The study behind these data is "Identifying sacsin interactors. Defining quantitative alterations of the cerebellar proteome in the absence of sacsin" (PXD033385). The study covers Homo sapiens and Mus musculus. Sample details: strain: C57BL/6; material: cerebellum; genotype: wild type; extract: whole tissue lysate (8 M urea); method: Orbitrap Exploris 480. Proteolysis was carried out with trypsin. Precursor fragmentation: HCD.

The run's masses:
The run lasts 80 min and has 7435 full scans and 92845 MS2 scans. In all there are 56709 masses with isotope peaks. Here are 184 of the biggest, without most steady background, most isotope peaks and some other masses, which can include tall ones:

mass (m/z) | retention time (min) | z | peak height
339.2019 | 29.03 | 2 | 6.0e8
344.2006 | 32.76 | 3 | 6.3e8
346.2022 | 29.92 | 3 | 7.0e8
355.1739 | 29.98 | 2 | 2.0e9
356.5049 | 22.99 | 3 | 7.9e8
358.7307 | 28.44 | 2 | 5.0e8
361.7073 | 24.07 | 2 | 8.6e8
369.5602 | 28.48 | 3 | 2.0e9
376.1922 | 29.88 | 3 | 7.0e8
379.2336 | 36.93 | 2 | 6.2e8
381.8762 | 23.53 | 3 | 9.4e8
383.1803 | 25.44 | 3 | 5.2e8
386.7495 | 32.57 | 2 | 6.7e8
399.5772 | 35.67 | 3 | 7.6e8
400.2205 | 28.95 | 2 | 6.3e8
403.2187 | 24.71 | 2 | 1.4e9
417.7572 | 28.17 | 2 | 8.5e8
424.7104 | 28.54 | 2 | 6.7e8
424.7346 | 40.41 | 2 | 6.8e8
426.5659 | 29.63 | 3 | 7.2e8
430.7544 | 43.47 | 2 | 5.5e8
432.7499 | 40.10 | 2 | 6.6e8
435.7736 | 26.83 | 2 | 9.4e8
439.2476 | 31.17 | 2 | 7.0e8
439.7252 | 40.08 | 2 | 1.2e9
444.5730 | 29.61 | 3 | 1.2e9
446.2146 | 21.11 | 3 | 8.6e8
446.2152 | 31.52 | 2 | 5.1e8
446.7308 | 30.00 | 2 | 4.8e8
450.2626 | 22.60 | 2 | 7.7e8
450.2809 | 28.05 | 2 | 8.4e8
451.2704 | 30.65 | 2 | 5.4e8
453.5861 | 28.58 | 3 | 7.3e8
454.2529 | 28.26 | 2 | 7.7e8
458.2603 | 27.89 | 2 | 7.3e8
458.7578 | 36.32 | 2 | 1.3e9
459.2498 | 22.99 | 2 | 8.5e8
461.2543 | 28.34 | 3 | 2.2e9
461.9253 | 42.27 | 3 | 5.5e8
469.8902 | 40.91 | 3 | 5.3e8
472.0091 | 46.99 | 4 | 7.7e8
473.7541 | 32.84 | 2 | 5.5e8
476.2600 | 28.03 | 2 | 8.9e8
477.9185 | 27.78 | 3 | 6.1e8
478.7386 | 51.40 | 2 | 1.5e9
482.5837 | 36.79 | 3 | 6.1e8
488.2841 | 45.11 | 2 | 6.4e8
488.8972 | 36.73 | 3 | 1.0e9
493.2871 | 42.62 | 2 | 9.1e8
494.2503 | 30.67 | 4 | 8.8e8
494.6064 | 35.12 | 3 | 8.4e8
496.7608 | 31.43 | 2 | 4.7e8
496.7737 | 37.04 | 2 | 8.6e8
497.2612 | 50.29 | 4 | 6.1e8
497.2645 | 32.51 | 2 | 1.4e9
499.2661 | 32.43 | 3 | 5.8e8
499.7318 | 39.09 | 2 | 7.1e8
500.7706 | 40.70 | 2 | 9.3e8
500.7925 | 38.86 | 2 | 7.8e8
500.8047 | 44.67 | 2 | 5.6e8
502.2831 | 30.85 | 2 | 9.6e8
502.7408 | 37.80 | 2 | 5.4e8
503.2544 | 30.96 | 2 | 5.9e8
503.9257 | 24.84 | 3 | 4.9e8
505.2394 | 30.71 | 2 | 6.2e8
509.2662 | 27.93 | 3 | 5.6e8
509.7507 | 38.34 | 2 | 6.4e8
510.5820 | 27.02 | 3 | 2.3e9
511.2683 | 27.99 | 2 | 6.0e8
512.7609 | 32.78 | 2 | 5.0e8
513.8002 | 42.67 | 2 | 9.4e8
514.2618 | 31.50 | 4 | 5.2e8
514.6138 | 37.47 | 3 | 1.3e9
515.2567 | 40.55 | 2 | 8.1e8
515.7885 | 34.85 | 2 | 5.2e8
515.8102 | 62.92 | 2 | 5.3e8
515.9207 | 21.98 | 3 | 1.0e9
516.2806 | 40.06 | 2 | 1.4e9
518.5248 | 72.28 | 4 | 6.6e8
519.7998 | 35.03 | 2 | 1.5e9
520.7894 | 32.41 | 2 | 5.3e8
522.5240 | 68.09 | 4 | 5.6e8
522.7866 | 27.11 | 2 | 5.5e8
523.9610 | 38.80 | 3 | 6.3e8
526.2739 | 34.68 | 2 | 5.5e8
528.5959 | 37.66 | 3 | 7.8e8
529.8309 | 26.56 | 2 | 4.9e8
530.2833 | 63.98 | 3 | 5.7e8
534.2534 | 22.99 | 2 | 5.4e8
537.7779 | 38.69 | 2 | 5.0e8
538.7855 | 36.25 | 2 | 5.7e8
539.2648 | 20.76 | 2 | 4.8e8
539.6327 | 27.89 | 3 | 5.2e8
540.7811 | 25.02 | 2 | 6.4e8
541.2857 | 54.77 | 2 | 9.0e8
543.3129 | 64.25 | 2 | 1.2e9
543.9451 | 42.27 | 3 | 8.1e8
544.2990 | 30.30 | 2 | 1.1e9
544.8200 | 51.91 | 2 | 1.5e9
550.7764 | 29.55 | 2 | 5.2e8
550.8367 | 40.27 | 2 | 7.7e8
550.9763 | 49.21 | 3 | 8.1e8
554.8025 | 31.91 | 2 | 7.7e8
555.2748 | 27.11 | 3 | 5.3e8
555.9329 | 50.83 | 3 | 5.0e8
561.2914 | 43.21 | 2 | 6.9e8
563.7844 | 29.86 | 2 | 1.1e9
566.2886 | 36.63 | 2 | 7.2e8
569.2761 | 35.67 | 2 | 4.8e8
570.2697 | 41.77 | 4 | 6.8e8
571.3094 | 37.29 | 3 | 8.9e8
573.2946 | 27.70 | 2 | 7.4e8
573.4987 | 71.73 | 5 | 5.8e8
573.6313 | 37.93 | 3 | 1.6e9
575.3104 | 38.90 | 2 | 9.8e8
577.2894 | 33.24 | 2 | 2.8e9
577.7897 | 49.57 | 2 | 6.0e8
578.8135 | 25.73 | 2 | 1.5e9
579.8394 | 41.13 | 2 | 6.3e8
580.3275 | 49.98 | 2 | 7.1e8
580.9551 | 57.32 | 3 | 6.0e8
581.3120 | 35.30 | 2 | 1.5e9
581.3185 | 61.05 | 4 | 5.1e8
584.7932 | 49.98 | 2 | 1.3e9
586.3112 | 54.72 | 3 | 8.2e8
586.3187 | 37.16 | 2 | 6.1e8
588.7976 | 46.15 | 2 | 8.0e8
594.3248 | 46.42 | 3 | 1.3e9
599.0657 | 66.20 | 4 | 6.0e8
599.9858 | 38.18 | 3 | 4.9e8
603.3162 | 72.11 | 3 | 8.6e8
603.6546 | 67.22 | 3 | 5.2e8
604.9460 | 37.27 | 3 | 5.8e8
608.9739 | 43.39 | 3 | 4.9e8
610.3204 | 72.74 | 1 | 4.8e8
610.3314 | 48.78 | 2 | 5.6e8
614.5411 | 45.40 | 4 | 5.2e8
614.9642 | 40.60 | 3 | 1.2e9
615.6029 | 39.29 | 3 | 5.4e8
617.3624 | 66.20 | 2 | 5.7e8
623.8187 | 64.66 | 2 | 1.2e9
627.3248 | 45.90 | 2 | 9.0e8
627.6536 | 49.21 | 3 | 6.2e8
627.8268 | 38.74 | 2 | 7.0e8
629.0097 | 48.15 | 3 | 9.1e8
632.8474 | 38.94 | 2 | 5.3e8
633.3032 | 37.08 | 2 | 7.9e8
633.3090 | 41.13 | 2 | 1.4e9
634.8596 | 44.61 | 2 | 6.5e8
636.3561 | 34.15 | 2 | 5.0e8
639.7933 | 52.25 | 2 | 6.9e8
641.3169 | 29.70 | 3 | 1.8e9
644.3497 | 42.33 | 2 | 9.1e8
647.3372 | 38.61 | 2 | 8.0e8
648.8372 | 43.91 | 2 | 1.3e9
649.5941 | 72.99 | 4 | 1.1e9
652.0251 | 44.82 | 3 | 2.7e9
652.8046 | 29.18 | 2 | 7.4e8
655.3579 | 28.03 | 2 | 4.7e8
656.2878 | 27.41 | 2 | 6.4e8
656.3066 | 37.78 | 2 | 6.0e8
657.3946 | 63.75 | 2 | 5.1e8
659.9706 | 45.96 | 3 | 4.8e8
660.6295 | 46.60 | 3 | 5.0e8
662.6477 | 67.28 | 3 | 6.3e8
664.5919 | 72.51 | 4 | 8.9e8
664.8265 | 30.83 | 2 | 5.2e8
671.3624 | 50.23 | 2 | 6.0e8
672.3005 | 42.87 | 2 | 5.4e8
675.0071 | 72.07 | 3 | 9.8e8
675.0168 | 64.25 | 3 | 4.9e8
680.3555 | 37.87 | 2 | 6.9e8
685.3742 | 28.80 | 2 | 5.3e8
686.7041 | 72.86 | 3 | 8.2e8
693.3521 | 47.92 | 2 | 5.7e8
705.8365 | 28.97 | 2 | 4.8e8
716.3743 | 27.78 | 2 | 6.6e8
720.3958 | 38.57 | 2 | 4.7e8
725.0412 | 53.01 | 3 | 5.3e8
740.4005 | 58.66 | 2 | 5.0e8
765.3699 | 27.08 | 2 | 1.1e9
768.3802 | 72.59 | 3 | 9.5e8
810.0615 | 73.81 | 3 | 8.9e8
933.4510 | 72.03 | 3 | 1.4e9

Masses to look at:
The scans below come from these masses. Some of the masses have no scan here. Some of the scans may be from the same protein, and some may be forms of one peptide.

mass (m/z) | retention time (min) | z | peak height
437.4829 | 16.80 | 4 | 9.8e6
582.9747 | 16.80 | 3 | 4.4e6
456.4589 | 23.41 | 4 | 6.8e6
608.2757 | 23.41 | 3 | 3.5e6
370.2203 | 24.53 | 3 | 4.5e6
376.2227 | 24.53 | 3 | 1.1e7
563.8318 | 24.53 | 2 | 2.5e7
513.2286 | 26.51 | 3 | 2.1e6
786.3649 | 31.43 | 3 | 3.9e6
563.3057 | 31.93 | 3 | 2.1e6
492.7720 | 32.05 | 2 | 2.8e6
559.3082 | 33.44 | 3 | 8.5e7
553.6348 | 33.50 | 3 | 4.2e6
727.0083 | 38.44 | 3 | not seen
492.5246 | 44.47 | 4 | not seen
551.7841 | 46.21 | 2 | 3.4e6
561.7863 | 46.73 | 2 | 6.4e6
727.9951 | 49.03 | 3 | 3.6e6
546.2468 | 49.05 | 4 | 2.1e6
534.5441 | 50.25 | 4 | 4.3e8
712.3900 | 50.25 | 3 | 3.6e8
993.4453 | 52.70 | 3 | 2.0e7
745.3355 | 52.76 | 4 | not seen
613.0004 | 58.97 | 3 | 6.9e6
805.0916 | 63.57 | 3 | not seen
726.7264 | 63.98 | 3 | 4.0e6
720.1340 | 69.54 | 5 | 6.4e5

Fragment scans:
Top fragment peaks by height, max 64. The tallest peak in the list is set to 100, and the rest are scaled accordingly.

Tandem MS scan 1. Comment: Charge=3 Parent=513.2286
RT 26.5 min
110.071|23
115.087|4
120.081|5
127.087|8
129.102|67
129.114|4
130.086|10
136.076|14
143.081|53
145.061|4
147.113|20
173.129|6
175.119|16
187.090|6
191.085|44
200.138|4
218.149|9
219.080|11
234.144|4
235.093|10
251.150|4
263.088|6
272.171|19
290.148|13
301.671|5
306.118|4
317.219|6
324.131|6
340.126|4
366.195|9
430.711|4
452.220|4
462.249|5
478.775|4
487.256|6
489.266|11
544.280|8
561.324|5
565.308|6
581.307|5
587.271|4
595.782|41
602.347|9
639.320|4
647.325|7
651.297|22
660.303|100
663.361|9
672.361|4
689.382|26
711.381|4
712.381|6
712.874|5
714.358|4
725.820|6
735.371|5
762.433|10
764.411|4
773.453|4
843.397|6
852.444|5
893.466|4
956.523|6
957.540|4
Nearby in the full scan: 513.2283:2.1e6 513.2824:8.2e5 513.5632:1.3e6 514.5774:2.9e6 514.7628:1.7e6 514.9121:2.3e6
Marked peaks: y11^2 (660.30) | a2 (191.09) | y10^2 (595.78) | y11-H2O^2 (651.30) | y1 (175.12) | b2 (219.08) | y6^2 (366.20) | y9^2 (544.28) | y12^2 (725.82) | y8^2 (487.26) | y7-NH3 (843.40) | y5^2 (301.67) | y7^2 (430.71) | y6-NH3 (714.36) | immonium R (129.11) | y10-NH3^2 (587.27)
Peptide: SMECNLEEARAER 99%
Source protein: Homer protein homolog 3 (Homer3, Q99JP6)

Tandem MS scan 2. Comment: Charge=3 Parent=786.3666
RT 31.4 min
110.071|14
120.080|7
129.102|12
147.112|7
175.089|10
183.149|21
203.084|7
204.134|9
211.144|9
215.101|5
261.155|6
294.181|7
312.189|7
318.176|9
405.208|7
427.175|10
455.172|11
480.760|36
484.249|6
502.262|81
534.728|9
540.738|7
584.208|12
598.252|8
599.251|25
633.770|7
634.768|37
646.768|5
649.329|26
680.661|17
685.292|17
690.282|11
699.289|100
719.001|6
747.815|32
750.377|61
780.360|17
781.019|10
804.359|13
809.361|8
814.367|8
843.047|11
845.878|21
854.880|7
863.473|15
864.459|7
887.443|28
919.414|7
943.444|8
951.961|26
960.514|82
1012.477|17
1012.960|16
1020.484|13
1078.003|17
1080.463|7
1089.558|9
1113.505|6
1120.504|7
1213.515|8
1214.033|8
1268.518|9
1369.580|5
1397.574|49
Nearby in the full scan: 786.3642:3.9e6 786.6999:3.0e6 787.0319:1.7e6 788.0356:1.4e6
Marked peaks: b13^2 (699.29) | y10 (960.51) | y6 (502.26) | y8 (750.38) | b13 (1397.57) | b12^2 (634.77) | y10^2 (480.76) | b14^2 (747.82) | y18^2 (887.44) | y7 (649.33) | y19^2 (951.96) | b11^2 (599.25) | b16-H2O^2 (845.88) | int. PI-CO (183.15) | y20^3 (680.66) | precursor-H2O^3 (780.36) | y21^2 (1078.00) | immonium H (110.07) | b15^2 (804.36) | y20^2 (1020.48) | y1-H2O (129.10) | b5 (584.21) | b4 (455.17) | b13-H2O^2 (690.28) | a2 (175.09) | a4 (427.18) | y11 (1089.56) | b12 (1268.52) | int. PI (211.14) | y4 (318.18) | y2 (204.13) | b10^2 (534.73) | y19-NH3^2 (943.44) | b16^2 (854.88) | y1 (147.11) | y5 (405.21) | int. PIT-H2O (294.18) | immonium F (120.08) | int. PIT (312.19) | b17-H2O^2 (919.41) | b2 (203.08) | y3 (261.16) | y6-H2O (484.25) | y21^3 (719.00) | a13 (1369.58)
Peptide: MADHEGARAEEAEPITFPSGGGK 99%
Source protein: Striatin-3 (Strn3, Q9ERG2)

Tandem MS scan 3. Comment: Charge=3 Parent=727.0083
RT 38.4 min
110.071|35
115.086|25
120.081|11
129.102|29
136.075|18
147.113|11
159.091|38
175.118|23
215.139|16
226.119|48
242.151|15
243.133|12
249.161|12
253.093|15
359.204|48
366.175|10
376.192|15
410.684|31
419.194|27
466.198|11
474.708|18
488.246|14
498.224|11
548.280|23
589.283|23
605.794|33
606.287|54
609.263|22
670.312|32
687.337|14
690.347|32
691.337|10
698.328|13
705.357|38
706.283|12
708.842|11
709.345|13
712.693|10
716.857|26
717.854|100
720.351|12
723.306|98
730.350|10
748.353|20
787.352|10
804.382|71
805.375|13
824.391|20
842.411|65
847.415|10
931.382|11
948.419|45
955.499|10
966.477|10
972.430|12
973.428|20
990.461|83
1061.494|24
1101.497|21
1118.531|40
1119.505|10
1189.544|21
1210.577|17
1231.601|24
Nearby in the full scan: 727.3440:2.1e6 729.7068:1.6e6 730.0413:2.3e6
Marked peaks: b6 (723.31) | y8 (990.46) | y7 (804.38) | int. PQ (226.12) | y3 (359.20) | b8 (948.42) | y9 (1118.53) | immonium W (159.09) | immonium H (110.07) | y6 (690.35) | b7^2 (410.68) | y10 (1231.60) | b9 (1061.49) | y5 (589.28) | y1 (175.12) | b5 (609.26) | y9-NH3 (1101.50) | b10 (1189.54) | y8-NH3 (973.43) | b8^2 (474.71) | b2 (253.09) | int. QL (242.15) | y4 (488.25) | y12-NH3^2 (720.35) | b6-NH3 (706.28) | b8-NH3 (931.38) | b8-NH3^2 (466.20) | y7-NH3 (787.35) | b3 (366.18)
Peptide: N[Deamidated]HLDQNPQLQWNTTEPSR 95%
Source protein: Gamma-aminobutyric acid type B receptor subunit 2 (Gabbr2, Q80T41)

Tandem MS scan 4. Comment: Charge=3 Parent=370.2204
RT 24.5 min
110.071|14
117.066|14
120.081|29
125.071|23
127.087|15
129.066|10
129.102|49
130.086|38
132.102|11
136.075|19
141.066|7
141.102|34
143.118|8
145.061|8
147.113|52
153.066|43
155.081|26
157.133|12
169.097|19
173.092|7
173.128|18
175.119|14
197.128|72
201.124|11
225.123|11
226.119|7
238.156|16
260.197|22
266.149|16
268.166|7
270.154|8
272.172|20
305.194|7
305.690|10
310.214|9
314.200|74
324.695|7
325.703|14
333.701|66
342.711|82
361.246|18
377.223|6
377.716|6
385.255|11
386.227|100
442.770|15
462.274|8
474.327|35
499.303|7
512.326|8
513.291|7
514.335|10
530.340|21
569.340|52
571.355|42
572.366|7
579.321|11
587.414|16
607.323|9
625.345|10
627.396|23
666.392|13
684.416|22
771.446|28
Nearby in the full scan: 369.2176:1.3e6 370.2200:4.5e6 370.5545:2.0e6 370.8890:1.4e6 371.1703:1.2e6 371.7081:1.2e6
Marked peaks: y7^2 (386.23) | y6^2 (342.71) | y5^2 (314.20) | a2 (197.13) | y1 (147.11) | y1-H2O (129.10) | y1-NH3 (130.09) | y7 (771.45) | int. GP (155.08) | y5 (627.40) | y2 (260.20) | y6 (684.42) | y4 (530.34) | int. LS-CO (173.13) | y8^2 (442.77) | int. GP-CO (127.09) | int. SG-CO (117.07) | b2 (225.12) | int. LS (201.12) | y5-NH3^2 (305.69) | a3 (310.21) | int. SG (145.06) | y7-NH3^2 (377.72) | y7-H2O^2 (377.22)
Peptide: [Glu->pyro-Glu]-ELLSGPNRLK 75%
Source protein: Phosphoglucomutase-1 (Pgm1, Q9D0F9), if the peptide is right

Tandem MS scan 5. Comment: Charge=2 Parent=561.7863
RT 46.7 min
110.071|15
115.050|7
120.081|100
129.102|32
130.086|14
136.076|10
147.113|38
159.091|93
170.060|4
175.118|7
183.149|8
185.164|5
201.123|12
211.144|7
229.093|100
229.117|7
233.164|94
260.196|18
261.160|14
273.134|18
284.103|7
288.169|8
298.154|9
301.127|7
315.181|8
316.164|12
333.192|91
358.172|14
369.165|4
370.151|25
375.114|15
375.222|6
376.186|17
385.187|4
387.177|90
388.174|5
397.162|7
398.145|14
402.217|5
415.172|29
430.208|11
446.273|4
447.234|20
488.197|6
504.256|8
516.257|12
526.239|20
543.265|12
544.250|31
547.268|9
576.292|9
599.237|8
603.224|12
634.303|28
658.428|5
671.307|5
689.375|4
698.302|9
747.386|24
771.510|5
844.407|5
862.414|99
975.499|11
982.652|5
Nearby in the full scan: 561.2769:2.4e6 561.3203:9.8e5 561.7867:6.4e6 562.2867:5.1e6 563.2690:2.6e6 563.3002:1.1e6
Marked peaks: immonium F (120.08) | y8 (862.41) | a2 (233.16) | y1 (147.11) | y1-H2O (129.10) | y6 (634.30) | y7 (747.39) | y2 (260.20) | b3 (376.19) | int. SGDD (375.11) | b3-H2O (358.17) | b2 (261.16) | y1-NH3 (130.09) | y9 (975.50) | y5 (547.27) | y3 (375.22) | y8-H2O (844.41)
Peptide: FIDLSGDDIK 99%
Source protein: Synapse differentiation-inducing gene protein 1 (Syndig1, A2ANU3)

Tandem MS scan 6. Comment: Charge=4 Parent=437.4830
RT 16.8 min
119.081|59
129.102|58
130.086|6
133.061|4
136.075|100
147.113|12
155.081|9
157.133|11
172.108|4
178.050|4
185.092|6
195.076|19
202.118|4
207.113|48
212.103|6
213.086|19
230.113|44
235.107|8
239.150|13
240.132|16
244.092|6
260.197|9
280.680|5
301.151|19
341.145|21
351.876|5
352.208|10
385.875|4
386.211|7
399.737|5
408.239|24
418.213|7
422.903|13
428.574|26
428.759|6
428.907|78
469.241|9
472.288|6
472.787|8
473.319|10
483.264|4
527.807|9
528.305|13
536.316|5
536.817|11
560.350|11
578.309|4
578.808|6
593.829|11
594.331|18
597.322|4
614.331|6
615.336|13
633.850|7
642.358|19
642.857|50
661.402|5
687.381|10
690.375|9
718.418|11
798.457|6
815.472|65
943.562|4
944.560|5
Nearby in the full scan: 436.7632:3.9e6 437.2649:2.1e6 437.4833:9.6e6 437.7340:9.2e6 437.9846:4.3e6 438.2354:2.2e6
Marked peaks: immonium Y (136.08) | y8 (815.47) | y1-H2O (129.10) | int. AY-CO (207.11) | b2 (230.11) | y12^3 (428.57) | y8^2 (408.24) | int. PDQ (341.15) | b2-NH3 (213.09) | b3 (301.15) | y12^2 (642.36) | y1 (147.11) | y7 (718.42) | y5 (560.35) | y11^2 (593.83) | y4 (473.32) | int. PG (155.08) | y10-NH3^2 (527.81) | int. PDQK (469.24) | int. AY (235.11) | b2-H2O (212.10) | y1-NH3 (130.09) | y9^2 (472.29) | int. DQ (244.09) | y10^2 (536.32) | y5^2 (280.68) | y9 M+1 (944.56) | y6 (661.40) | y9 (943.56) | a2 (202.12)
Peptide: TQAYPDQKPGTSGLRK 99%
Source protein: Phosphoglucomutase-1 (Pgm1, Q9D0F9)

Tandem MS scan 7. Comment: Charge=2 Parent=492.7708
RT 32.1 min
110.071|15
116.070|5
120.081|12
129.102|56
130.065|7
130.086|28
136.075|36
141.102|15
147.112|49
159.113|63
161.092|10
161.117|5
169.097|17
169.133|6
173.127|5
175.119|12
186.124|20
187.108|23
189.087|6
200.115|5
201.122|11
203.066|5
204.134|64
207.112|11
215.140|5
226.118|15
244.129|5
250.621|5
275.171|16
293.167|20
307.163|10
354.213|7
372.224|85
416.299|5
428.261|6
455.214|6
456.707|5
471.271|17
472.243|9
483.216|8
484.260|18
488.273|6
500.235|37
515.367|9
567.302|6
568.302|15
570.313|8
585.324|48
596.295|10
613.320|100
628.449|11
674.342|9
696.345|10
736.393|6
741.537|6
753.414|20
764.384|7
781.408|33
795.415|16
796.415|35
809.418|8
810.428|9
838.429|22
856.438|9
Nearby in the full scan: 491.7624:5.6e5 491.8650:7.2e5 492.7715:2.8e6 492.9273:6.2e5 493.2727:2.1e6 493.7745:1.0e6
Marked peaks: b4 (613.32) | y4 (372.22) | y2 (204.13) | y1-H2O (129.10) | y1 (147.11) | a4 (585.32) | b3 (500.24) | b6 (781.41) | y1-NH3 (130.09) | y2-NH3 (187.11) | b7 (838.43) | a6 (753.41) | y2-H2O (186.12) | precursor-NH3^2 (484.26) | int. PA (169.10) | y3 (275.17) | int. PAG (226.12) | int. PA-CO (141.10) | b4-NH3 (596.30) | b4^2 (307.16) | a3 (472.24) | y4-H2O (354.21) | b6-NH3 (764.38) | b1 (200.12)
Peptide: [Carbamyl]-RNWIPAGK 85%
Source protein: Homer protein homolog 3 (Homer3, Q99JP6)

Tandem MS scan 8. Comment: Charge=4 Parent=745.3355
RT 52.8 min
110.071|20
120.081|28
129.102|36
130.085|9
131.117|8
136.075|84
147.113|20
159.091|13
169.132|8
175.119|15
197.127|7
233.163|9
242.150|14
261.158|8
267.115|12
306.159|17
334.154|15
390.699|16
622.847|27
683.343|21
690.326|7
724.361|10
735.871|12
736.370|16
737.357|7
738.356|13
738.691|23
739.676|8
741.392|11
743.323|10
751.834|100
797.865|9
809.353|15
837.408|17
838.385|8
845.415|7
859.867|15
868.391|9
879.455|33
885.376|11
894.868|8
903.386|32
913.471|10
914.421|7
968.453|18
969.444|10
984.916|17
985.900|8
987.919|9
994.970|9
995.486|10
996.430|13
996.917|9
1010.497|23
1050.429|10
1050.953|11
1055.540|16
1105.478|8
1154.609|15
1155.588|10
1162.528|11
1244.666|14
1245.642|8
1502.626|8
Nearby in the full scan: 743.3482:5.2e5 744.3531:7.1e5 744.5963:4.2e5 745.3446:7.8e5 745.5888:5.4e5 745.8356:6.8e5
Marked peaks: y12^2 (751.83) | immonium Y (136.08) | b7 (879.46) | y15^2 (903.39) | immonium F (120.08) | b8 (1010.50) | b5 (683.34) | immonium H (110.07) | y7 (968.45) | y6 (837.41) | y16^2 (984.92) | b6^2 (390.70) | y13^2 (809.35) | y1 (175.12) | y14^2 (859.87) | int. IQ (242.15) | y9 (1162.53) | y12-NH3^2 (743.32) | y17^2 (1050.43) | y15-NH3^2 (894.87) | int. PV-CO (169.13) | y5 (690.33) | int. PV (197.13)
Peptide: YKVEYPVMYSTDPENGHMFNC[Carbamidomethyl]IQR 98%
Source protein: Glutathione S-transferase 3, mitochondrial (Mgst3, Q9CPU4)

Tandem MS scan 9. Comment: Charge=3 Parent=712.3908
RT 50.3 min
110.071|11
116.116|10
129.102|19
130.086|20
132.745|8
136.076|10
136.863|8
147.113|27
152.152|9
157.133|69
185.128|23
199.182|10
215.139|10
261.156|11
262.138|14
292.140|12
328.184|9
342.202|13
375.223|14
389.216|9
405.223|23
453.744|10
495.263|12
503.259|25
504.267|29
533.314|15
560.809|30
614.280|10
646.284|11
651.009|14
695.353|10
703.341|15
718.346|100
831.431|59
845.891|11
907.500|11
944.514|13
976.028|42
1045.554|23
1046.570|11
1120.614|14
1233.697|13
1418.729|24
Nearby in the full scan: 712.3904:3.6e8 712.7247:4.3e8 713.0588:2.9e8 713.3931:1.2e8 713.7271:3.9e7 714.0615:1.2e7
Marked peaks: y7 (718.35) | a2 (157.13) | y8 (831.43) | y18^2 (976.03) | y1 (147.11) | y5 (503.26) | y13 (1418.73) | b2 (185.13) | y10 (1045.55) | int. LPGH (405.22) | y1-NH3 (130.09) | y1-H2O (129.10) | y9 (944.51) | int. PGH (292.14) | immonium H (110.07) | y3 (261.16) | int. TL (215.14) | y6-NH3 (614.28) | y4 (389.22)
Peptide: ALPGHLKPFETLLSQNQGGK 99%
Source protein: Glutathione S-transferase P 1 (Gstp1, P19157) (or a close relative)

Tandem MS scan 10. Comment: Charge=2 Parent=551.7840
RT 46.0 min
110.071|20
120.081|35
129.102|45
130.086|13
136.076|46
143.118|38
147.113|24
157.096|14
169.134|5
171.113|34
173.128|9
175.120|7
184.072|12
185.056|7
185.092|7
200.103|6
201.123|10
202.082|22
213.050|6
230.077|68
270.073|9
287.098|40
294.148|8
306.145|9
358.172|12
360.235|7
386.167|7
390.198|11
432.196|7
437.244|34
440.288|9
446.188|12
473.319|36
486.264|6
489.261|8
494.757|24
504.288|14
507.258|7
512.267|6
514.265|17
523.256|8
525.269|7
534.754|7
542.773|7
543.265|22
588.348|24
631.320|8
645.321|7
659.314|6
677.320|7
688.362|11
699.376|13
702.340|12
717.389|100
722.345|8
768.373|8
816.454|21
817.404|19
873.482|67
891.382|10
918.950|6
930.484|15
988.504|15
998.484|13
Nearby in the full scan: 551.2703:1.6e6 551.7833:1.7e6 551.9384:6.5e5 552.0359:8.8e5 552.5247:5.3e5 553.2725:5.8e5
Marked peaks: y6 (717.39) | b2 (230.08) | y8 (873.48) | y1-H2O (129.10) | b3 (287.10) | y4 (473.32) | y8^2 (437.24) | y1 (147.11) | y9^2 (494.76) | y5 (588.35) | a2 (202.08) | precursor-NH3^2 (543.27) | y7 (816.45) | int. EDLR (514.27) | y9 (988.50) | int. GV (157.10) | y6-H2O (699.38) | y1-NH3 (130.09) | a4 (358.17) | b3-NH3 (270.07) | precursor-H2O^2 (542.77) | b4 (386.17) | y3 (360.24) | b2-NH3 (213.05)
Peptide: NDGVEDLRGK 90%
Source protein: Glutathione S-transferase P 1 (Gstp1, P19157) (or a close relative)

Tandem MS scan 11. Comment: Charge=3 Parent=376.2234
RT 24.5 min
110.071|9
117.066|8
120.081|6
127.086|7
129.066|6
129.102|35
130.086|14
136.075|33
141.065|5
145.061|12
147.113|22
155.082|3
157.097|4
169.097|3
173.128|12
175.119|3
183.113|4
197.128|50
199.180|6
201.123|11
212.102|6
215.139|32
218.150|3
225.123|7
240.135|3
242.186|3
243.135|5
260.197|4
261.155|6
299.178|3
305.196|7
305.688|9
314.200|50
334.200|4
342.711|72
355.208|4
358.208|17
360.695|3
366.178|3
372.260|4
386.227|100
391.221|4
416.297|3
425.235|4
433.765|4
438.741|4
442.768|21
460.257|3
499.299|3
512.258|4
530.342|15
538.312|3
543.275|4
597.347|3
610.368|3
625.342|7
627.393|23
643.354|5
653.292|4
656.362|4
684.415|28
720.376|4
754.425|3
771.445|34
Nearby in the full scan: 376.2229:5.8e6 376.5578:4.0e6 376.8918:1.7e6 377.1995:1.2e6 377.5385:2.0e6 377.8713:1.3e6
Marked peaks: y7^2 (386.23) | y6^2 (342.71) | y5^2 (314.20) | y1-H2O (129.10) | y7 (771.45) | a2 (215.14) | y6 (684.42) | y5 (627.39) | y1 (147.11) | y8^2 (442.77) | y4 (530.34) | y1-NH3 (130.09) | int. SG (145.06) | int. LS-CO (173.13) | int. LS (201.12) | y5-NH3^2 (305.69) | int. SG-CO (117.07) | b2-H2O (225.12) | int. GP-CO (127.09) | int. PN (212.10) | b2 (243.14) | y8-H2O^2 (433.77) | b4-H2O (425.24) | y6-NH3^2 (334.20) | int. LS-H2O (183.11) | y2 (260.20) | y3 (416.30) | y7-NH3 (754.43) | y2-H2O (242.19) | y5-NH3 (610.37) | int. GP (155.08)
Peptide: ELLSGPNRLK 99%
Source protein: Phosphoglucomutase-1 (Pgm1, Q9D0F9)

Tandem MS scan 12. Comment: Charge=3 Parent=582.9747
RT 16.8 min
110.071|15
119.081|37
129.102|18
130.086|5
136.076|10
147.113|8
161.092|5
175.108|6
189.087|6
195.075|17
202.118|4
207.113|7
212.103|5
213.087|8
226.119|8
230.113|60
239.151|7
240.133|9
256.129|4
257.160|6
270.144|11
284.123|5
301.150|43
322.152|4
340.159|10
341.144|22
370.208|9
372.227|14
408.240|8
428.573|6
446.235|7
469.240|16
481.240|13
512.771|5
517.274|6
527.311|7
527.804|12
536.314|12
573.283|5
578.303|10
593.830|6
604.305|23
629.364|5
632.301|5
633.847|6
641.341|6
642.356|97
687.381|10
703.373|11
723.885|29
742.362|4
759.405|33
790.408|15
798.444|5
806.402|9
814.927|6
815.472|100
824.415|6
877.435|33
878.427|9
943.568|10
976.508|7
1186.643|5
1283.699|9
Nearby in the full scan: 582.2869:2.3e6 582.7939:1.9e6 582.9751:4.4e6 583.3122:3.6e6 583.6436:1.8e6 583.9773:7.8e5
The same neutral mass as scan 6, in a different charge state and at about the same time. Recurring here: that scan's b3, y1, y8, y8^2, y9, y10^2, y11^2 and y12^2.
Marked peaks: y8 (815.47) | y12^2 (642.36) | b2 (230.11) | b3 (301.15) | y14^2 (759.41) | y13^2 (723.89) | int. PDQ (341.14) | y1-H2O (129.10) | int. PDQK (469.24) | y10-NH3^2 (527.80) | y10^2 (536.31) | y9 (943.57) | immonium Y (136.08) | y12 (1283.70) | y1 (147.11) | b2-NH3 (213.09) | y8^2 (408.24) | y10-H2O^2 (527.31) | y15-NH3^2 (814.93) | y12-NH3^2 (633.85) | int. QK (257.16) | y11^2 (593.83) | y1-NH3 (130.09) | y8-NH3 (798.44) | b2-H2O (212.10) | b3-NH3 (284.12) | y11 (1186.64) | a2 (202.12) | int. PGT (256.13)
Peptide: TQAYPDQKPGTSGLRK 99%
Source protein: Phosphoglucomutase-1 (Pgm1, Q9D0F9)
Probable second peptide in the scan: TSVSSVSASPSR (2+, m/z 582.79): b2 (189.09) | y4 (446.24) | y5 (517.27) | y6 (604.31) | y7 (703.37) | y8 (790.41) | y9 (877.44) | y10 (976.51)

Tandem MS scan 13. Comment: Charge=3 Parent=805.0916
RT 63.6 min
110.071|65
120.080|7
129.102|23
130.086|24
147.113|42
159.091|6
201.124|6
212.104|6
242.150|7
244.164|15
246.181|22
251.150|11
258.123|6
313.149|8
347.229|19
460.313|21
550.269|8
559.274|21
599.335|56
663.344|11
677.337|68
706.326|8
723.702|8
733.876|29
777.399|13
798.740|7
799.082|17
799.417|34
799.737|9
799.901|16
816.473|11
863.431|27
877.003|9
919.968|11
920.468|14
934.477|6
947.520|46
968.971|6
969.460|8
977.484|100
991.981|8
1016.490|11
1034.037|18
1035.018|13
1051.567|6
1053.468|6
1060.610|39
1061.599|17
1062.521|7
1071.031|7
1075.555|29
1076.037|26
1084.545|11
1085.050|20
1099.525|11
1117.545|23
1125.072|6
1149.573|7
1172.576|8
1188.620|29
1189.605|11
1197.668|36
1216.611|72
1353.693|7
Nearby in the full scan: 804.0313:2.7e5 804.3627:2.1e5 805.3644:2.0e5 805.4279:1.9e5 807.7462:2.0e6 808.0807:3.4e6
Marked peaks: b16^2 (977.48) | b10 (1216.61) | b11^2 (677.34) | immonium H (110.07) | y10^2 (599.34) | y8 (947.52) | y1 (147.11) | y9 (1060.61) | y10 (1197.67) | precursor-NH3^3 (799.42) | a10 (1188.62) | b18-H2O^2 (1075.56) | b12^2 (733.88) | b14^2 (863.43) | b18-NH3^2 (1076.04) | y1-NH3 (130.09) | y1-H2O (129.10) | b9 (1117.55) | y2 (246.18) | b9^2 (559.27) | y4 (460.31) | b18^2 M+1 (1085.05) | y3 (347.23) | b17^2 (1034.04) | precursor-H2O^3 (799.08) | b15^2 M+1 (920.47) | b18^2 (1084.55) | b8 (1016.49) | b15^2 (919.97) | b9-H2O (1099.53) | int. HL (251.15) | y7 (816.47) | int. PNT (313.15) | b5 (706.33) | b9-H2O^2 (550.27) | int. QL (242.15) | int. TV (201.12) | b16-NH3^2 (968.97) | int. PN (212.10) | b2 (258.12) | immonium W (159.09) | b19-H2O^2 (1125.07)
Peptide: AWYREVPNTVHLMQLDITVK 99%
Source protein: NADH dehydrogenase [ubiquinone] 1 alpha subcomplex subunit 6 (Ndufa6, Q9CQZ5)

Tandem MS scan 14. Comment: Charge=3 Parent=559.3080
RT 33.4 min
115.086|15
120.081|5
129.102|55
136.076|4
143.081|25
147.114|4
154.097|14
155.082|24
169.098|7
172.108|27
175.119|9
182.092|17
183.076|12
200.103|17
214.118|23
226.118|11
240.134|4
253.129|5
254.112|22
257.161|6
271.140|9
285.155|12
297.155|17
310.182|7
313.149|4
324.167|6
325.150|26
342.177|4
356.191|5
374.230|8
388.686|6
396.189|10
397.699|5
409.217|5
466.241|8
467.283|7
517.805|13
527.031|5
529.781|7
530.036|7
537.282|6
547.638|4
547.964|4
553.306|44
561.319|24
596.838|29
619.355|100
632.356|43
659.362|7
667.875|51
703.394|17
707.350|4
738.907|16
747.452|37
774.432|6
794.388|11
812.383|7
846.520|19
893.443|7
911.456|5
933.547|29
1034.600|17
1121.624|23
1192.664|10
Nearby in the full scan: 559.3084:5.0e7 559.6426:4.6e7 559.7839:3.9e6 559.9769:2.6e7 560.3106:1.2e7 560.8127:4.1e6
Marked peaks: y5 (619.36) | y13^2 (667.88) | precursor-H2O^3 (553.31) | y12^2 (632.36) | y6 (747.45) | y8 (933.55) | y11^2 (596.84) | a2 (172.11) | b4-NH3 (325.15) | int. AA (143.08) | y10^2 (561.32) | int. AAA (214.12) | y10 (1121.62) | b3-NH3 (254.11) | y7 (846.52) | b2 (200.10) | y9 (1034.60) | b2-H2O (182.09) | y14^2 (703.39) | y15^2 (738.91) | int. AA-CO (115.09) | y9^2 (517.81) | int. AAAA (285.16) | b2-NH3 (183.08) | b5-NH3 (396.19) | y11 (1192.66) | y1 (175.12) | b3 (271.14) | b6-H2O (466.24) | y6^2 (374.23) | b10-H2O (812.38) | y8^2 (467.28) | y13-NH3^2 (659.36) | y5^2 (310.18) | b7-H2O (537.28) | b4-H2O (324.17) | y16^2 (774.43) | b3-H2O (253.13) | y3 (409.22) | immonium F (120.08) | b11-H2O (911.46) | b4 (342.18)
Peptide: QAAAAAASTSVKPIFSR 99%
Source protein: NADH dehydrogenase [ubiquinone] 1 alpha subcomplex subunit 6 (Ndufa6, Q9CQZ5)

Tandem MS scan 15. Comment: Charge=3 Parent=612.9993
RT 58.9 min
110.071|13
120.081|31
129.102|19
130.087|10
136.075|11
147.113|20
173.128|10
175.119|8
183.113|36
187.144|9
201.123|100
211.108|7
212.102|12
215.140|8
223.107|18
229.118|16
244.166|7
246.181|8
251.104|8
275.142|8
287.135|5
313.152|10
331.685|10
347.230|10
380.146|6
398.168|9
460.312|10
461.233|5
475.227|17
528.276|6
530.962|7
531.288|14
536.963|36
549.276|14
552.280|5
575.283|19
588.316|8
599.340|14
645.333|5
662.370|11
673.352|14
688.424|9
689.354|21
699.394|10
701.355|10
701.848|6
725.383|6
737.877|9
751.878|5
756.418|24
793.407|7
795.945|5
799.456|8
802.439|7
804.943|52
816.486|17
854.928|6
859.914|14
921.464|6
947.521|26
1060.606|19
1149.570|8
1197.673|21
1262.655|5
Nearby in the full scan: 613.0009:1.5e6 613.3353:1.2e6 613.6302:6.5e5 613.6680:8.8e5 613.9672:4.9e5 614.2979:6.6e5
Compared with scan 13, this peptide measures about 576.28 Da lighter. Shared peaks include that scan's y2, y3, y4, y7, y8, y9, y10 and y10^2. Moved by the same mass, divided by the ion's charge: that scan's b14^2 to 575.28 (b10^2 here), b16^2 to 689.35 (b12^2 here).
Marked peaks: a2 (201.12) | y14^2 (804.94) | y14^3 (536.96) | y8 (947.52) | y13^2 (756.42) | y10 (1197.67) | b12^2 (689.35) | y1 (147.11) | y1-H2O (129.10) | b10^2 (575.28) | y9 (1060.61) | y7 (816.49) | b2 (229.12) | int. PNTVH (549.28) | y10^2 (599.34) | immonium H (110.07) | int. PN (212.10) | int. PNT (313.15) | y12^2 (699.39) | y1-NH3 (130.09) | y4 (460.31) | y3 (347.23) | int. IT-CO (187.14) | y6 (688.42) | y2 (246.18) | y7-NH3 (799.46) | int. IT (215.14) | b10 (1149.57) | b2-H2O (211.11) | b11 (1262.66) | y14-H2O^2 (795.95)
Peptide: EVPNTVHLMQLDITVK 99%
Source protein: NADH dehydrogenase [ubiquinone] 1 alpha subcomplex subunit 6 (Ndufa6, Q9CQZ5)

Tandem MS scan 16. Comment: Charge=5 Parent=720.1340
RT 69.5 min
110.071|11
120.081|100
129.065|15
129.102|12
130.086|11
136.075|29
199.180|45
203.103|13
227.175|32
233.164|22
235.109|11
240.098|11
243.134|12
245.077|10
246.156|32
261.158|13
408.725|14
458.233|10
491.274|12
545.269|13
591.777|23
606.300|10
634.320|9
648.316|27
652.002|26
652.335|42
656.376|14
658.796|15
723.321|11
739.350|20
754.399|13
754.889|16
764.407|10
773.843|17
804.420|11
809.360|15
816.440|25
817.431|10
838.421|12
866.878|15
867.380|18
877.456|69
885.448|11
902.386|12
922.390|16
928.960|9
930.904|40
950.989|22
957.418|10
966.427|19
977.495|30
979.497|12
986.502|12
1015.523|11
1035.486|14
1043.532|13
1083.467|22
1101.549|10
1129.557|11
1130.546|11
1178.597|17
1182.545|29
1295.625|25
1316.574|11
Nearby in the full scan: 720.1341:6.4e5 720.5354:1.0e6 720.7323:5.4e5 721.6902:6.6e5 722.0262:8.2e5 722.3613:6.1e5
Marked peaks: immonium F (120.08) | int. LL-CO (199.18) | y18^2 (930.90) | int. LL (227.18) | y2 (246.16) | b11 (1182.55) | b12^2 (648.32) | b12 (1295.63) | b11^2 (591.78) | a2 (233.16) | b10 (1083.47) | y7 (739.35) | y19^2 (966.43) | y16^2 M+1 (867.38) | y14^2 (773.84) | y18-NH3^2 (922.39) | y12^2 (658.80) | y16^2 (866.88) | int. AG (129.07) | y15^2 (809.36) | y5 (545.27) | b2 (261.16) | y8 (838.42) | y17^2 (902.39) | int. LE (243.13) | y12 (1316.57) | y13^2 (723.32) | int. SF (235.11) | immonium H (110.07) | y4 (458.23) | int. ED (245.08) | y19-H2O^2 (957.42)
Peptide: FLSEHPGGEEVLLEQAGADATESFEDVGHSPDAR 99%
Source protein: Cytochrome b5 type B (Cyb5b, Q9CQX2)

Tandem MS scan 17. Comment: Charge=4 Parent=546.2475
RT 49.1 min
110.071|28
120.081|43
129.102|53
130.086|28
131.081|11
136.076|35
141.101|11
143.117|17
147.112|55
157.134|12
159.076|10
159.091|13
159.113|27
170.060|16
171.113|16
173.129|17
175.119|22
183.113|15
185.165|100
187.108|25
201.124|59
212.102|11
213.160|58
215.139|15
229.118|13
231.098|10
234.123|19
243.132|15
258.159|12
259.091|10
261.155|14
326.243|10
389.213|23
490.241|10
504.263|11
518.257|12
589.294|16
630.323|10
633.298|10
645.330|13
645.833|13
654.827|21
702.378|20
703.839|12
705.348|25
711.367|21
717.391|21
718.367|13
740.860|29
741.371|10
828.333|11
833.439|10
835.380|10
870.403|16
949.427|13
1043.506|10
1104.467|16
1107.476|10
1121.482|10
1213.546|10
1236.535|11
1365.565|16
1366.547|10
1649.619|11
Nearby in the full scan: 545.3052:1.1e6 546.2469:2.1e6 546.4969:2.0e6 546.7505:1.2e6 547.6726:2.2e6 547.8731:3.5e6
Marked peaks: y1 (147.11) | y1-H2O (129.10) | immonium F (120.08) | immonium Y (136.08) | y1-NH3 (130.09) | y4 (389.21) | a2 (234.12) | y6 (589.29) | b10 (1365.57) | y2 (261.16) | y5 (518.26) | y2^2 (131.08) | b9 (1236.54) | b8 (1107.48)
Peptide: NFFTRYDYEEVEAEGANK 90%
Source protein: Phosphoglucomutase-1 (Pgm1, Q9D0F9)

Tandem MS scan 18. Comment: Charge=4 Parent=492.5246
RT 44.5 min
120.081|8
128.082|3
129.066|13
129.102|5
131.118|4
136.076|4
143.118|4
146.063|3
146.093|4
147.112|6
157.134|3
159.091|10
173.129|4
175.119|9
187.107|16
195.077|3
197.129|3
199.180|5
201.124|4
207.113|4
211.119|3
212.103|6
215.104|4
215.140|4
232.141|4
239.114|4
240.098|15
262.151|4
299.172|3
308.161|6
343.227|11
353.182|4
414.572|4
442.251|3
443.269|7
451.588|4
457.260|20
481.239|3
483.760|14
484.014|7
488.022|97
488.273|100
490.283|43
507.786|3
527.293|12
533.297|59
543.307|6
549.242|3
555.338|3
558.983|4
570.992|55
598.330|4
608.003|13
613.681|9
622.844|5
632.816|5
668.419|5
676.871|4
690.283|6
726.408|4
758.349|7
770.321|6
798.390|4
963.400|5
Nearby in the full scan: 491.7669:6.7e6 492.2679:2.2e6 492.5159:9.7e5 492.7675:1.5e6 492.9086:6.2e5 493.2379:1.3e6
Marked peaks: precursor-NH3^4 (488.27) | precursor-H2O^4 (488.02) | y13^3 (533.30) | y14^3 (570.99) | y12^3 (490.28) | y11^3 (457.26) | b2-NH3 (240.10) | y5^2 (343.23) | y1 (175.12) | y15^3 (613.68) | y7^2 (443.27) | y9^2 (543.31) | y5-NH3 (668.42) | b11-H2O^2 (632.82) | y10^3 (414.57) | y12-NH3^2 (726.41) | b2-H2O (239.11) | y11-NH3^2 (676.87) | b3-NH3 (353.18) | b4-H2O (481.24) | y8^2 (507.79) | y3-NH3 (442.25) | y4-NH3 (555.34)
Peptide: QQLEVQRAEAELLRQR 99%
Source protein: Homer protein homolog 3 (Homer3, Q99JP6)

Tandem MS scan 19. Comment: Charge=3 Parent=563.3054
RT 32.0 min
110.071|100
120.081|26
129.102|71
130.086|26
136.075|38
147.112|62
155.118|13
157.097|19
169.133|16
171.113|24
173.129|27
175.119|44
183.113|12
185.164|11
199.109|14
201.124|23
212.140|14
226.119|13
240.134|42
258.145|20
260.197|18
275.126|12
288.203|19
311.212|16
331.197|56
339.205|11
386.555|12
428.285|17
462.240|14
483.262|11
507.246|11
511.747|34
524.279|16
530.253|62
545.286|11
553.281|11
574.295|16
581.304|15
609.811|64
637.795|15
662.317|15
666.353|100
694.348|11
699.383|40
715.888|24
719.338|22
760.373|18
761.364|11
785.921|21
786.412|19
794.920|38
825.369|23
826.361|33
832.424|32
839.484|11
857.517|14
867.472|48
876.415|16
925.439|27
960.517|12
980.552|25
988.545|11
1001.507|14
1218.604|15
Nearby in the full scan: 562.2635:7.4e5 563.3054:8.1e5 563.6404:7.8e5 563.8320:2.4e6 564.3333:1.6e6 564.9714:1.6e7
Marked peaks: y12^2 (666.35) | a2 (129.10) | y11^2 (609.81) | y1 (147.11) | y3 (331.20) | b3-H2O (240.13) | y15^2 (794.92) | y7 (832.42) | int. TV-CO (173.13) | y1-NH3 (130.09) | int. IG (171.11) | y13^2 (715.89) | int. TV (201.12) | y6 (719.34) | y15-H2O^2 (785.92) | b3 (258.15) | y15-NH3^2 (786.41) | b2 (157.10) | y11 (1218.60) | y10^2 (581.30) | y4 (462.24) | int. TV-H2O (183.11) | y8 (960.52) | b4-H2O (339.21)
Peptide: VGTVIGSNKLEQMPSK 99%
Source protein: Poly [ADP-ribose] polymerase (Parp1, Q921K2)

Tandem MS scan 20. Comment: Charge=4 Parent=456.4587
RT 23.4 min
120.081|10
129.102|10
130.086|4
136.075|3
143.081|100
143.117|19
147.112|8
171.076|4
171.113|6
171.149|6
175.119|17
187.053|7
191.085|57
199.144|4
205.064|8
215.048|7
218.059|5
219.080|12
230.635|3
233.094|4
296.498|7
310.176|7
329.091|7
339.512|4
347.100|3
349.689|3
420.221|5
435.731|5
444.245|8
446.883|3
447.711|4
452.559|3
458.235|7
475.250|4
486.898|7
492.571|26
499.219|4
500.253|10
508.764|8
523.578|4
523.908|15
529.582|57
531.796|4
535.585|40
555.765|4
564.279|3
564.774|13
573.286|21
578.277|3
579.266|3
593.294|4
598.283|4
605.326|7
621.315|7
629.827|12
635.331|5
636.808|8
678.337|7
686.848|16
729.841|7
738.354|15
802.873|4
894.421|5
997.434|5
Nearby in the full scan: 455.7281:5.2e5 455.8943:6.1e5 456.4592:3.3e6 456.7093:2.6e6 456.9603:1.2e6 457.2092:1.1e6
Against scan 1, this peptide measures about 285.14 Da heavier. Shared peaks include scan 1's b2 and y1. Shifted by that mass, divided by the ion's charge: that scan's y5^2 to 444.25 (y7^2 here), y6^2 to 508.76 (y8^2 here), y7^2 to 573.29 (y9^2 here), y8^2 to 629.83 (y10^2 here), y9^2 to 686.85 (y11^2 here).
Marked peaks: a2 (191.09) | y13^3 (535.59) | y12^3 (492.57) | y9^2 (573.29) | y1 (175.12) | y11^2 (686.85) | y12^2 (738.35) | y9-NH3^2 (564.77) | y10^2 (629.83) | b2 (219.08) | y8-NH3^2 (500.25) | y8^2 (508.76) | y7^2 (444.25) | int. ECN-H2O (329.09) | y7^3 (296.50) | y12-NH3^2 (729.84) | y10-NH3^2 (621.32) | y11^3 (458.24) | y11-NH3^2 (678.34) | y7-NH3^2 (435.73) | y10^3 (420.22) | int. CN (218.06) | y13^2 (802.87) | y8^3 (339.51) | y9-H2O^2 (564.28) | int. ECN (347.10) | y14^3 (579.27) | y3^2 (230.64)
Peptide: SMECNLEEARAERER 99%
Source protein: Homer protein homolog 3 (Homer3, Q99JP6)

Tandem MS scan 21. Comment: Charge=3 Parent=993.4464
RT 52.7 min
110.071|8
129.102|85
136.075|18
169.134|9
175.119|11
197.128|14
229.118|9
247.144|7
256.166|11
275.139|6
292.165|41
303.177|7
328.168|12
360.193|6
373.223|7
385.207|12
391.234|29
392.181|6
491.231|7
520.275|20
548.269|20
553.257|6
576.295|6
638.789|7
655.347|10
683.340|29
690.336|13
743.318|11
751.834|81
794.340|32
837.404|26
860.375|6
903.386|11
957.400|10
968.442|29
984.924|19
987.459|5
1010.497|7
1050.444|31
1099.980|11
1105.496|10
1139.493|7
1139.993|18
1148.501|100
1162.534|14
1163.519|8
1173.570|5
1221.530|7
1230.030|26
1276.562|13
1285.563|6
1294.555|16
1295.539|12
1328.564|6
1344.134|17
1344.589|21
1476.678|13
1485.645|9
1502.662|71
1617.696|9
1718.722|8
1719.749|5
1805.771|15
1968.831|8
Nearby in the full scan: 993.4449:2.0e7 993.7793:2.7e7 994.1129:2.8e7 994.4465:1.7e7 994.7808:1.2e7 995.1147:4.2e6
The same neutral mass as scan 8, at another charge and at about the same time. Recurring here: scan 8's y5, y6, y7, y9, y12^2, y15^2, y16^2 and y17^2.
Marked peaks: y19^2 (1148.50) | y12^2 (751.83) | y12 (1502.66) | b2 (292.17) | y17^2 (1050.44) | y7 (968.44) | b3 (391.23) | b5 (683.34) | y20^2 (1230.03) | y6 (837.40) | b4 (520.28) | y16^2 (984.92) | y19-NH3^2 (1139.99) | immonium Y (136.08) | y21^2 (1294.56) | y15 (1805.77) | y9 (1162.53) | int. PV (197.13) | y10 (1276.56) | y5 (690.34) | b12 (1476.68) | int. PVM (328.17) | y1 (175.12) | y12-NH3^2 (743.32) | y15^2 (903.39) | y18^2 (1099.98) | y8 (1105.50) | a5 (655.35) | int. PV-CO (169.13) | y13 (1617.70) | y12-NH3 (1485.65) | int. VE (229.12) | y16 (1968.83) | y14 (1718.72) | immonium H (110.07) | b3-H2O (373.22) | y19-H2O^2 (1139.49) | y20-NH3^2 (1221.53) | b8 (1010.50) | int. YPVM (491.23) | y10^2 (638.79) | y2 (303.18) | int. VEY (392.18) | y21-H2O^2 (1285.56) | y8^2 (553.26) | y4 (576.30) | b2-NH3 (275.14) | int. YPV (360.19) | precursor-H2O^3 (987.46) | b9 (1173.57)
Peptide: YKVEYPVMYSTDPENGHMFNC[Carbamidomethyl]IQR 99%
Source protein: Glutathione S-transferase 3, mitochondrial (Mgst3, Q9CPU4)

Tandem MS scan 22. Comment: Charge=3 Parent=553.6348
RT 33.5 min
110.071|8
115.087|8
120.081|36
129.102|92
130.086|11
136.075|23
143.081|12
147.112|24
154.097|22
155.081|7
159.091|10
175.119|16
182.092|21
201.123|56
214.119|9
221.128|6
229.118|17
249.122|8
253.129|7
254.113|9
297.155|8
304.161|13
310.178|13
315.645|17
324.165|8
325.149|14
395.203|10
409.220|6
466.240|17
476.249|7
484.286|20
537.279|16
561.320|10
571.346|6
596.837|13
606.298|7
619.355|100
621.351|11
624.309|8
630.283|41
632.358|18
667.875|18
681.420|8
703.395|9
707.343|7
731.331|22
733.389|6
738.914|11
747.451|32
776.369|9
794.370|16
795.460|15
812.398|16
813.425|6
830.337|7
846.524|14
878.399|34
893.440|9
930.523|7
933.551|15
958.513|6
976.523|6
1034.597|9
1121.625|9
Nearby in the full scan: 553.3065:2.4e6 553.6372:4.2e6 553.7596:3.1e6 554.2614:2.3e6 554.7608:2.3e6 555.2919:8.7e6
Compared with scan 14, the neutral mass is about 17.02 Da lighter. Shared peaks include that scan's y9, y10, y10^2, y11^2, y12^2, y13^2, y14^2 and y15^2. Moved by the same mass: scan 14's b4 to 325.15.
Marked peaks: y5 (619.36) | immonium F (120.08) | y6 (747.45) | y13^2 (667.88) | y12^2 (632.36) | y1 (175.12) | y8 (933.55) | b4 (325.15) | y7 (846.52) | y11^2 (596.84) | y5^2 (310.18) | y15^2 (738.91) | y10^2 (561.32) | int. AAA (214.12) | y10 (1121.63) | y14^2 (703.40) | b3 (254.11) | y9 (1034.60) | a4 (297.16) | a2 (155.08) | y3 (409.22)
Peptide: [Gln->pyro-Glu]-QAAAAAASTSVKPIFSR 99%
Source protein: NADH dehydrogenase [ubiquinone] 1 alpha subcomplex subunit 6 (Ndufa6, Q9CQZ5)

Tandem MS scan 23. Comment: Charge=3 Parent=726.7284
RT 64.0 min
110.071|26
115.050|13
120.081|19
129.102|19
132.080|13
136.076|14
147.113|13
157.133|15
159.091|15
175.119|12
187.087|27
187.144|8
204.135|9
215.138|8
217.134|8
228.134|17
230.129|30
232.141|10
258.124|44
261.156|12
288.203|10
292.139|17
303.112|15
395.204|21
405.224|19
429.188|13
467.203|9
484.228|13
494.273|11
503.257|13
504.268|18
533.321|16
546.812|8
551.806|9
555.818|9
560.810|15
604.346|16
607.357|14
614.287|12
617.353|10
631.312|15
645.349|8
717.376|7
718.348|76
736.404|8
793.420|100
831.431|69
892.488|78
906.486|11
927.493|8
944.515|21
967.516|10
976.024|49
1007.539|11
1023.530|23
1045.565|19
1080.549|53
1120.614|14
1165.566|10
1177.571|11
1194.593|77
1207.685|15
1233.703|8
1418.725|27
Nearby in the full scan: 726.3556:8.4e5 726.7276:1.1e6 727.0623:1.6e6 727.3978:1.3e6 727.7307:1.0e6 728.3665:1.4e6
Compared with scan 9, this peptide measures about 43.01 Da heavier. The peaks in common include scan 9's y3, y5, y7, y8, y9, y10, y13 and y18^2. Moved by the same mass: scan 9's b2 to 228.13.
Marked peaks: y7 (718.35) | y8 (831.43) | y18^2 (976.02) | y13 (1418.73) | immonium H (110.07) | y9 (944.52) | y10 (1045.57) | immonium F (120.08) | y1-H2O (129.10) | int. LPGH (405.22) | b2 (228.13) | int. PGH (292.14) | int. PGHLK (533.32) | y6 (631.31) | y1 (147.11) | b1 (115.05) | y5 (503.26) | y3 (261.16) | y6-NH3 (614.29) | b9-NH3^2 (494.27) | y18-NH3^2 (967.52) | y2 (204.14) | y17^2 (927.49)
Peptide: [Carbamyl]-ALPGHLKPFETLLSQNQGGK 85%
Source protein: Glutathione S-transferase P 1 (Gstp1, P19157) (or a close relative)

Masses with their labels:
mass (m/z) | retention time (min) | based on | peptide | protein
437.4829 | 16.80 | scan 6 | TQAYPDQKPGTSGLRK | Pgm1
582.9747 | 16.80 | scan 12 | TQAYPDQKPGTSGLRK | Pgm1
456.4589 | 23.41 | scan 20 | SMECNLEEARAERER | Homer3
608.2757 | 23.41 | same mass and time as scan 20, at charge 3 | SMECNLEEARAERER | Homer3
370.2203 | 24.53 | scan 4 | [Glu->pyro-Glu]-ELLSGPNRLK (uncertain) | Pgm1, if the peptide is right
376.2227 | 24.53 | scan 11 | ELLSGPNRLK | Pgm1
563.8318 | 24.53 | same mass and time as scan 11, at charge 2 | ELLSGPNRLK | Pgm1
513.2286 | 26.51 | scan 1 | SMECNLEEARAER | Homer3
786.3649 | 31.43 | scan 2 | MADHEGARAEEAEPITFPSGGGK | Strn3
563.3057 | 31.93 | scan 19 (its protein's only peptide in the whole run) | VGTVIGSNKLEQMPSK | Parp1 (rests on one peptide)
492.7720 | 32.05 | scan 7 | [Carbamyl]-RNWIPAGK | Homer3
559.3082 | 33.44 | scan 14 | QAAAAAASTSVKPIFSR | Ndufa6
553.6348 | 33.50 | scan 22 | [Gln->pyro-Glu]-QAAAAAASTSVKPIFSR | Ndufa6
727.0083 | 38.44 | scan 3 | N[Deamidated]HLDQNPQLQWNTTEPSR | Gabbr2
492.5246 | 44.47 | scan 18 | QQLEVQRAEAELLRQR | Homer3
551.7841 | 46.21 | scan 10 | NDGVEDLRGK | Gstp1 (or a close relative)
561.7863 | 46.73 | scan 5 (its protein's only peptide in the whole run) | FIDLSGDDIK | Syndig1 (rests on one peptide)
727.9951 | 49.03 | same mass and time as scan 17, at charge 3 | NFFTRYDYEEVEAEGANK | Pgm1
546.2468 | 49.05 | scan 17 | NFFTRYDYEEVEAEGANK | Pgm1
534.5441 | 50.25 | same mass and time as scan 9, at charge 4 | ALPGHLKPFETLLSQNQGGK | Gstp1 (or a close relative)
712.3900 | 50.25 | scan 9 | ALPGHLKPFETLLSQNQGGK | Gstp1 (or a close relative)
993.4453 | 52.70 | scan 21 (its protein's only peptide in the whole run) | YKVEYPVMYSTDPENGHMFNC[Carbamidomethyl]IQR | Mgst3 (rests on one peptide)
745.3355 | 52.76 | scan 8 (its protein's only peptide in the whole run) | YKVEYPVMYSTDPENGHMFNC[Carbamidomethyl]IQR | Mgst3 (rests on one peptide)
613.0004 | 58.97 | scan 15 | EVPNTVHLMQLDITVK | Ndufa6
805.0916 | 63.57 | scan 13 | AWYREVPNTVHLMQLDITVK | Ndufa6
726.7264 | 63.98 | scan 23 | [Carbamyl]-ALPGHLKPFETLLSQNQGGK | Gstp1 (or a close relative)
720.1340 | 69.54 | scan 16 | FLSEHPGGEEVLLEQAGADATESFEDVGHSPDAR | Cyb5b

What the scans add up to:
- Scans 1, 7, 18 and 20: 4 peptides of Homer protein homolog 3 (Homer3, Q99JP6). These scans cover residues 25-32, 215-230 and 308-322 of its 356 residues.
- Scans 6, 11, 12 and 17: 3 peptides of Phosphoglucomutase-1 (Pgm1, Q9D0F9). These scans cover residues 9-24, 210-219 and 423-440 of its 562 residues. Scan 4 may belong here too.
- Scans 9, 10 and 23: 2 peptides of Glutathione S-transferase P 1 (Gstp1, P19157). These scans cover residues 94-103 and 122-141 of its 210 residues. Each could also come from a close relative.
- Scans 13, 14, 15 and 22: 3 peptides of NADH dehydrogenase [ubiquinone] 1 alpha subcomplex subunit 6 (Ndufa6, Q9CQZ5). These scans cover residues 10-26 and 41-60 of its 131 residues.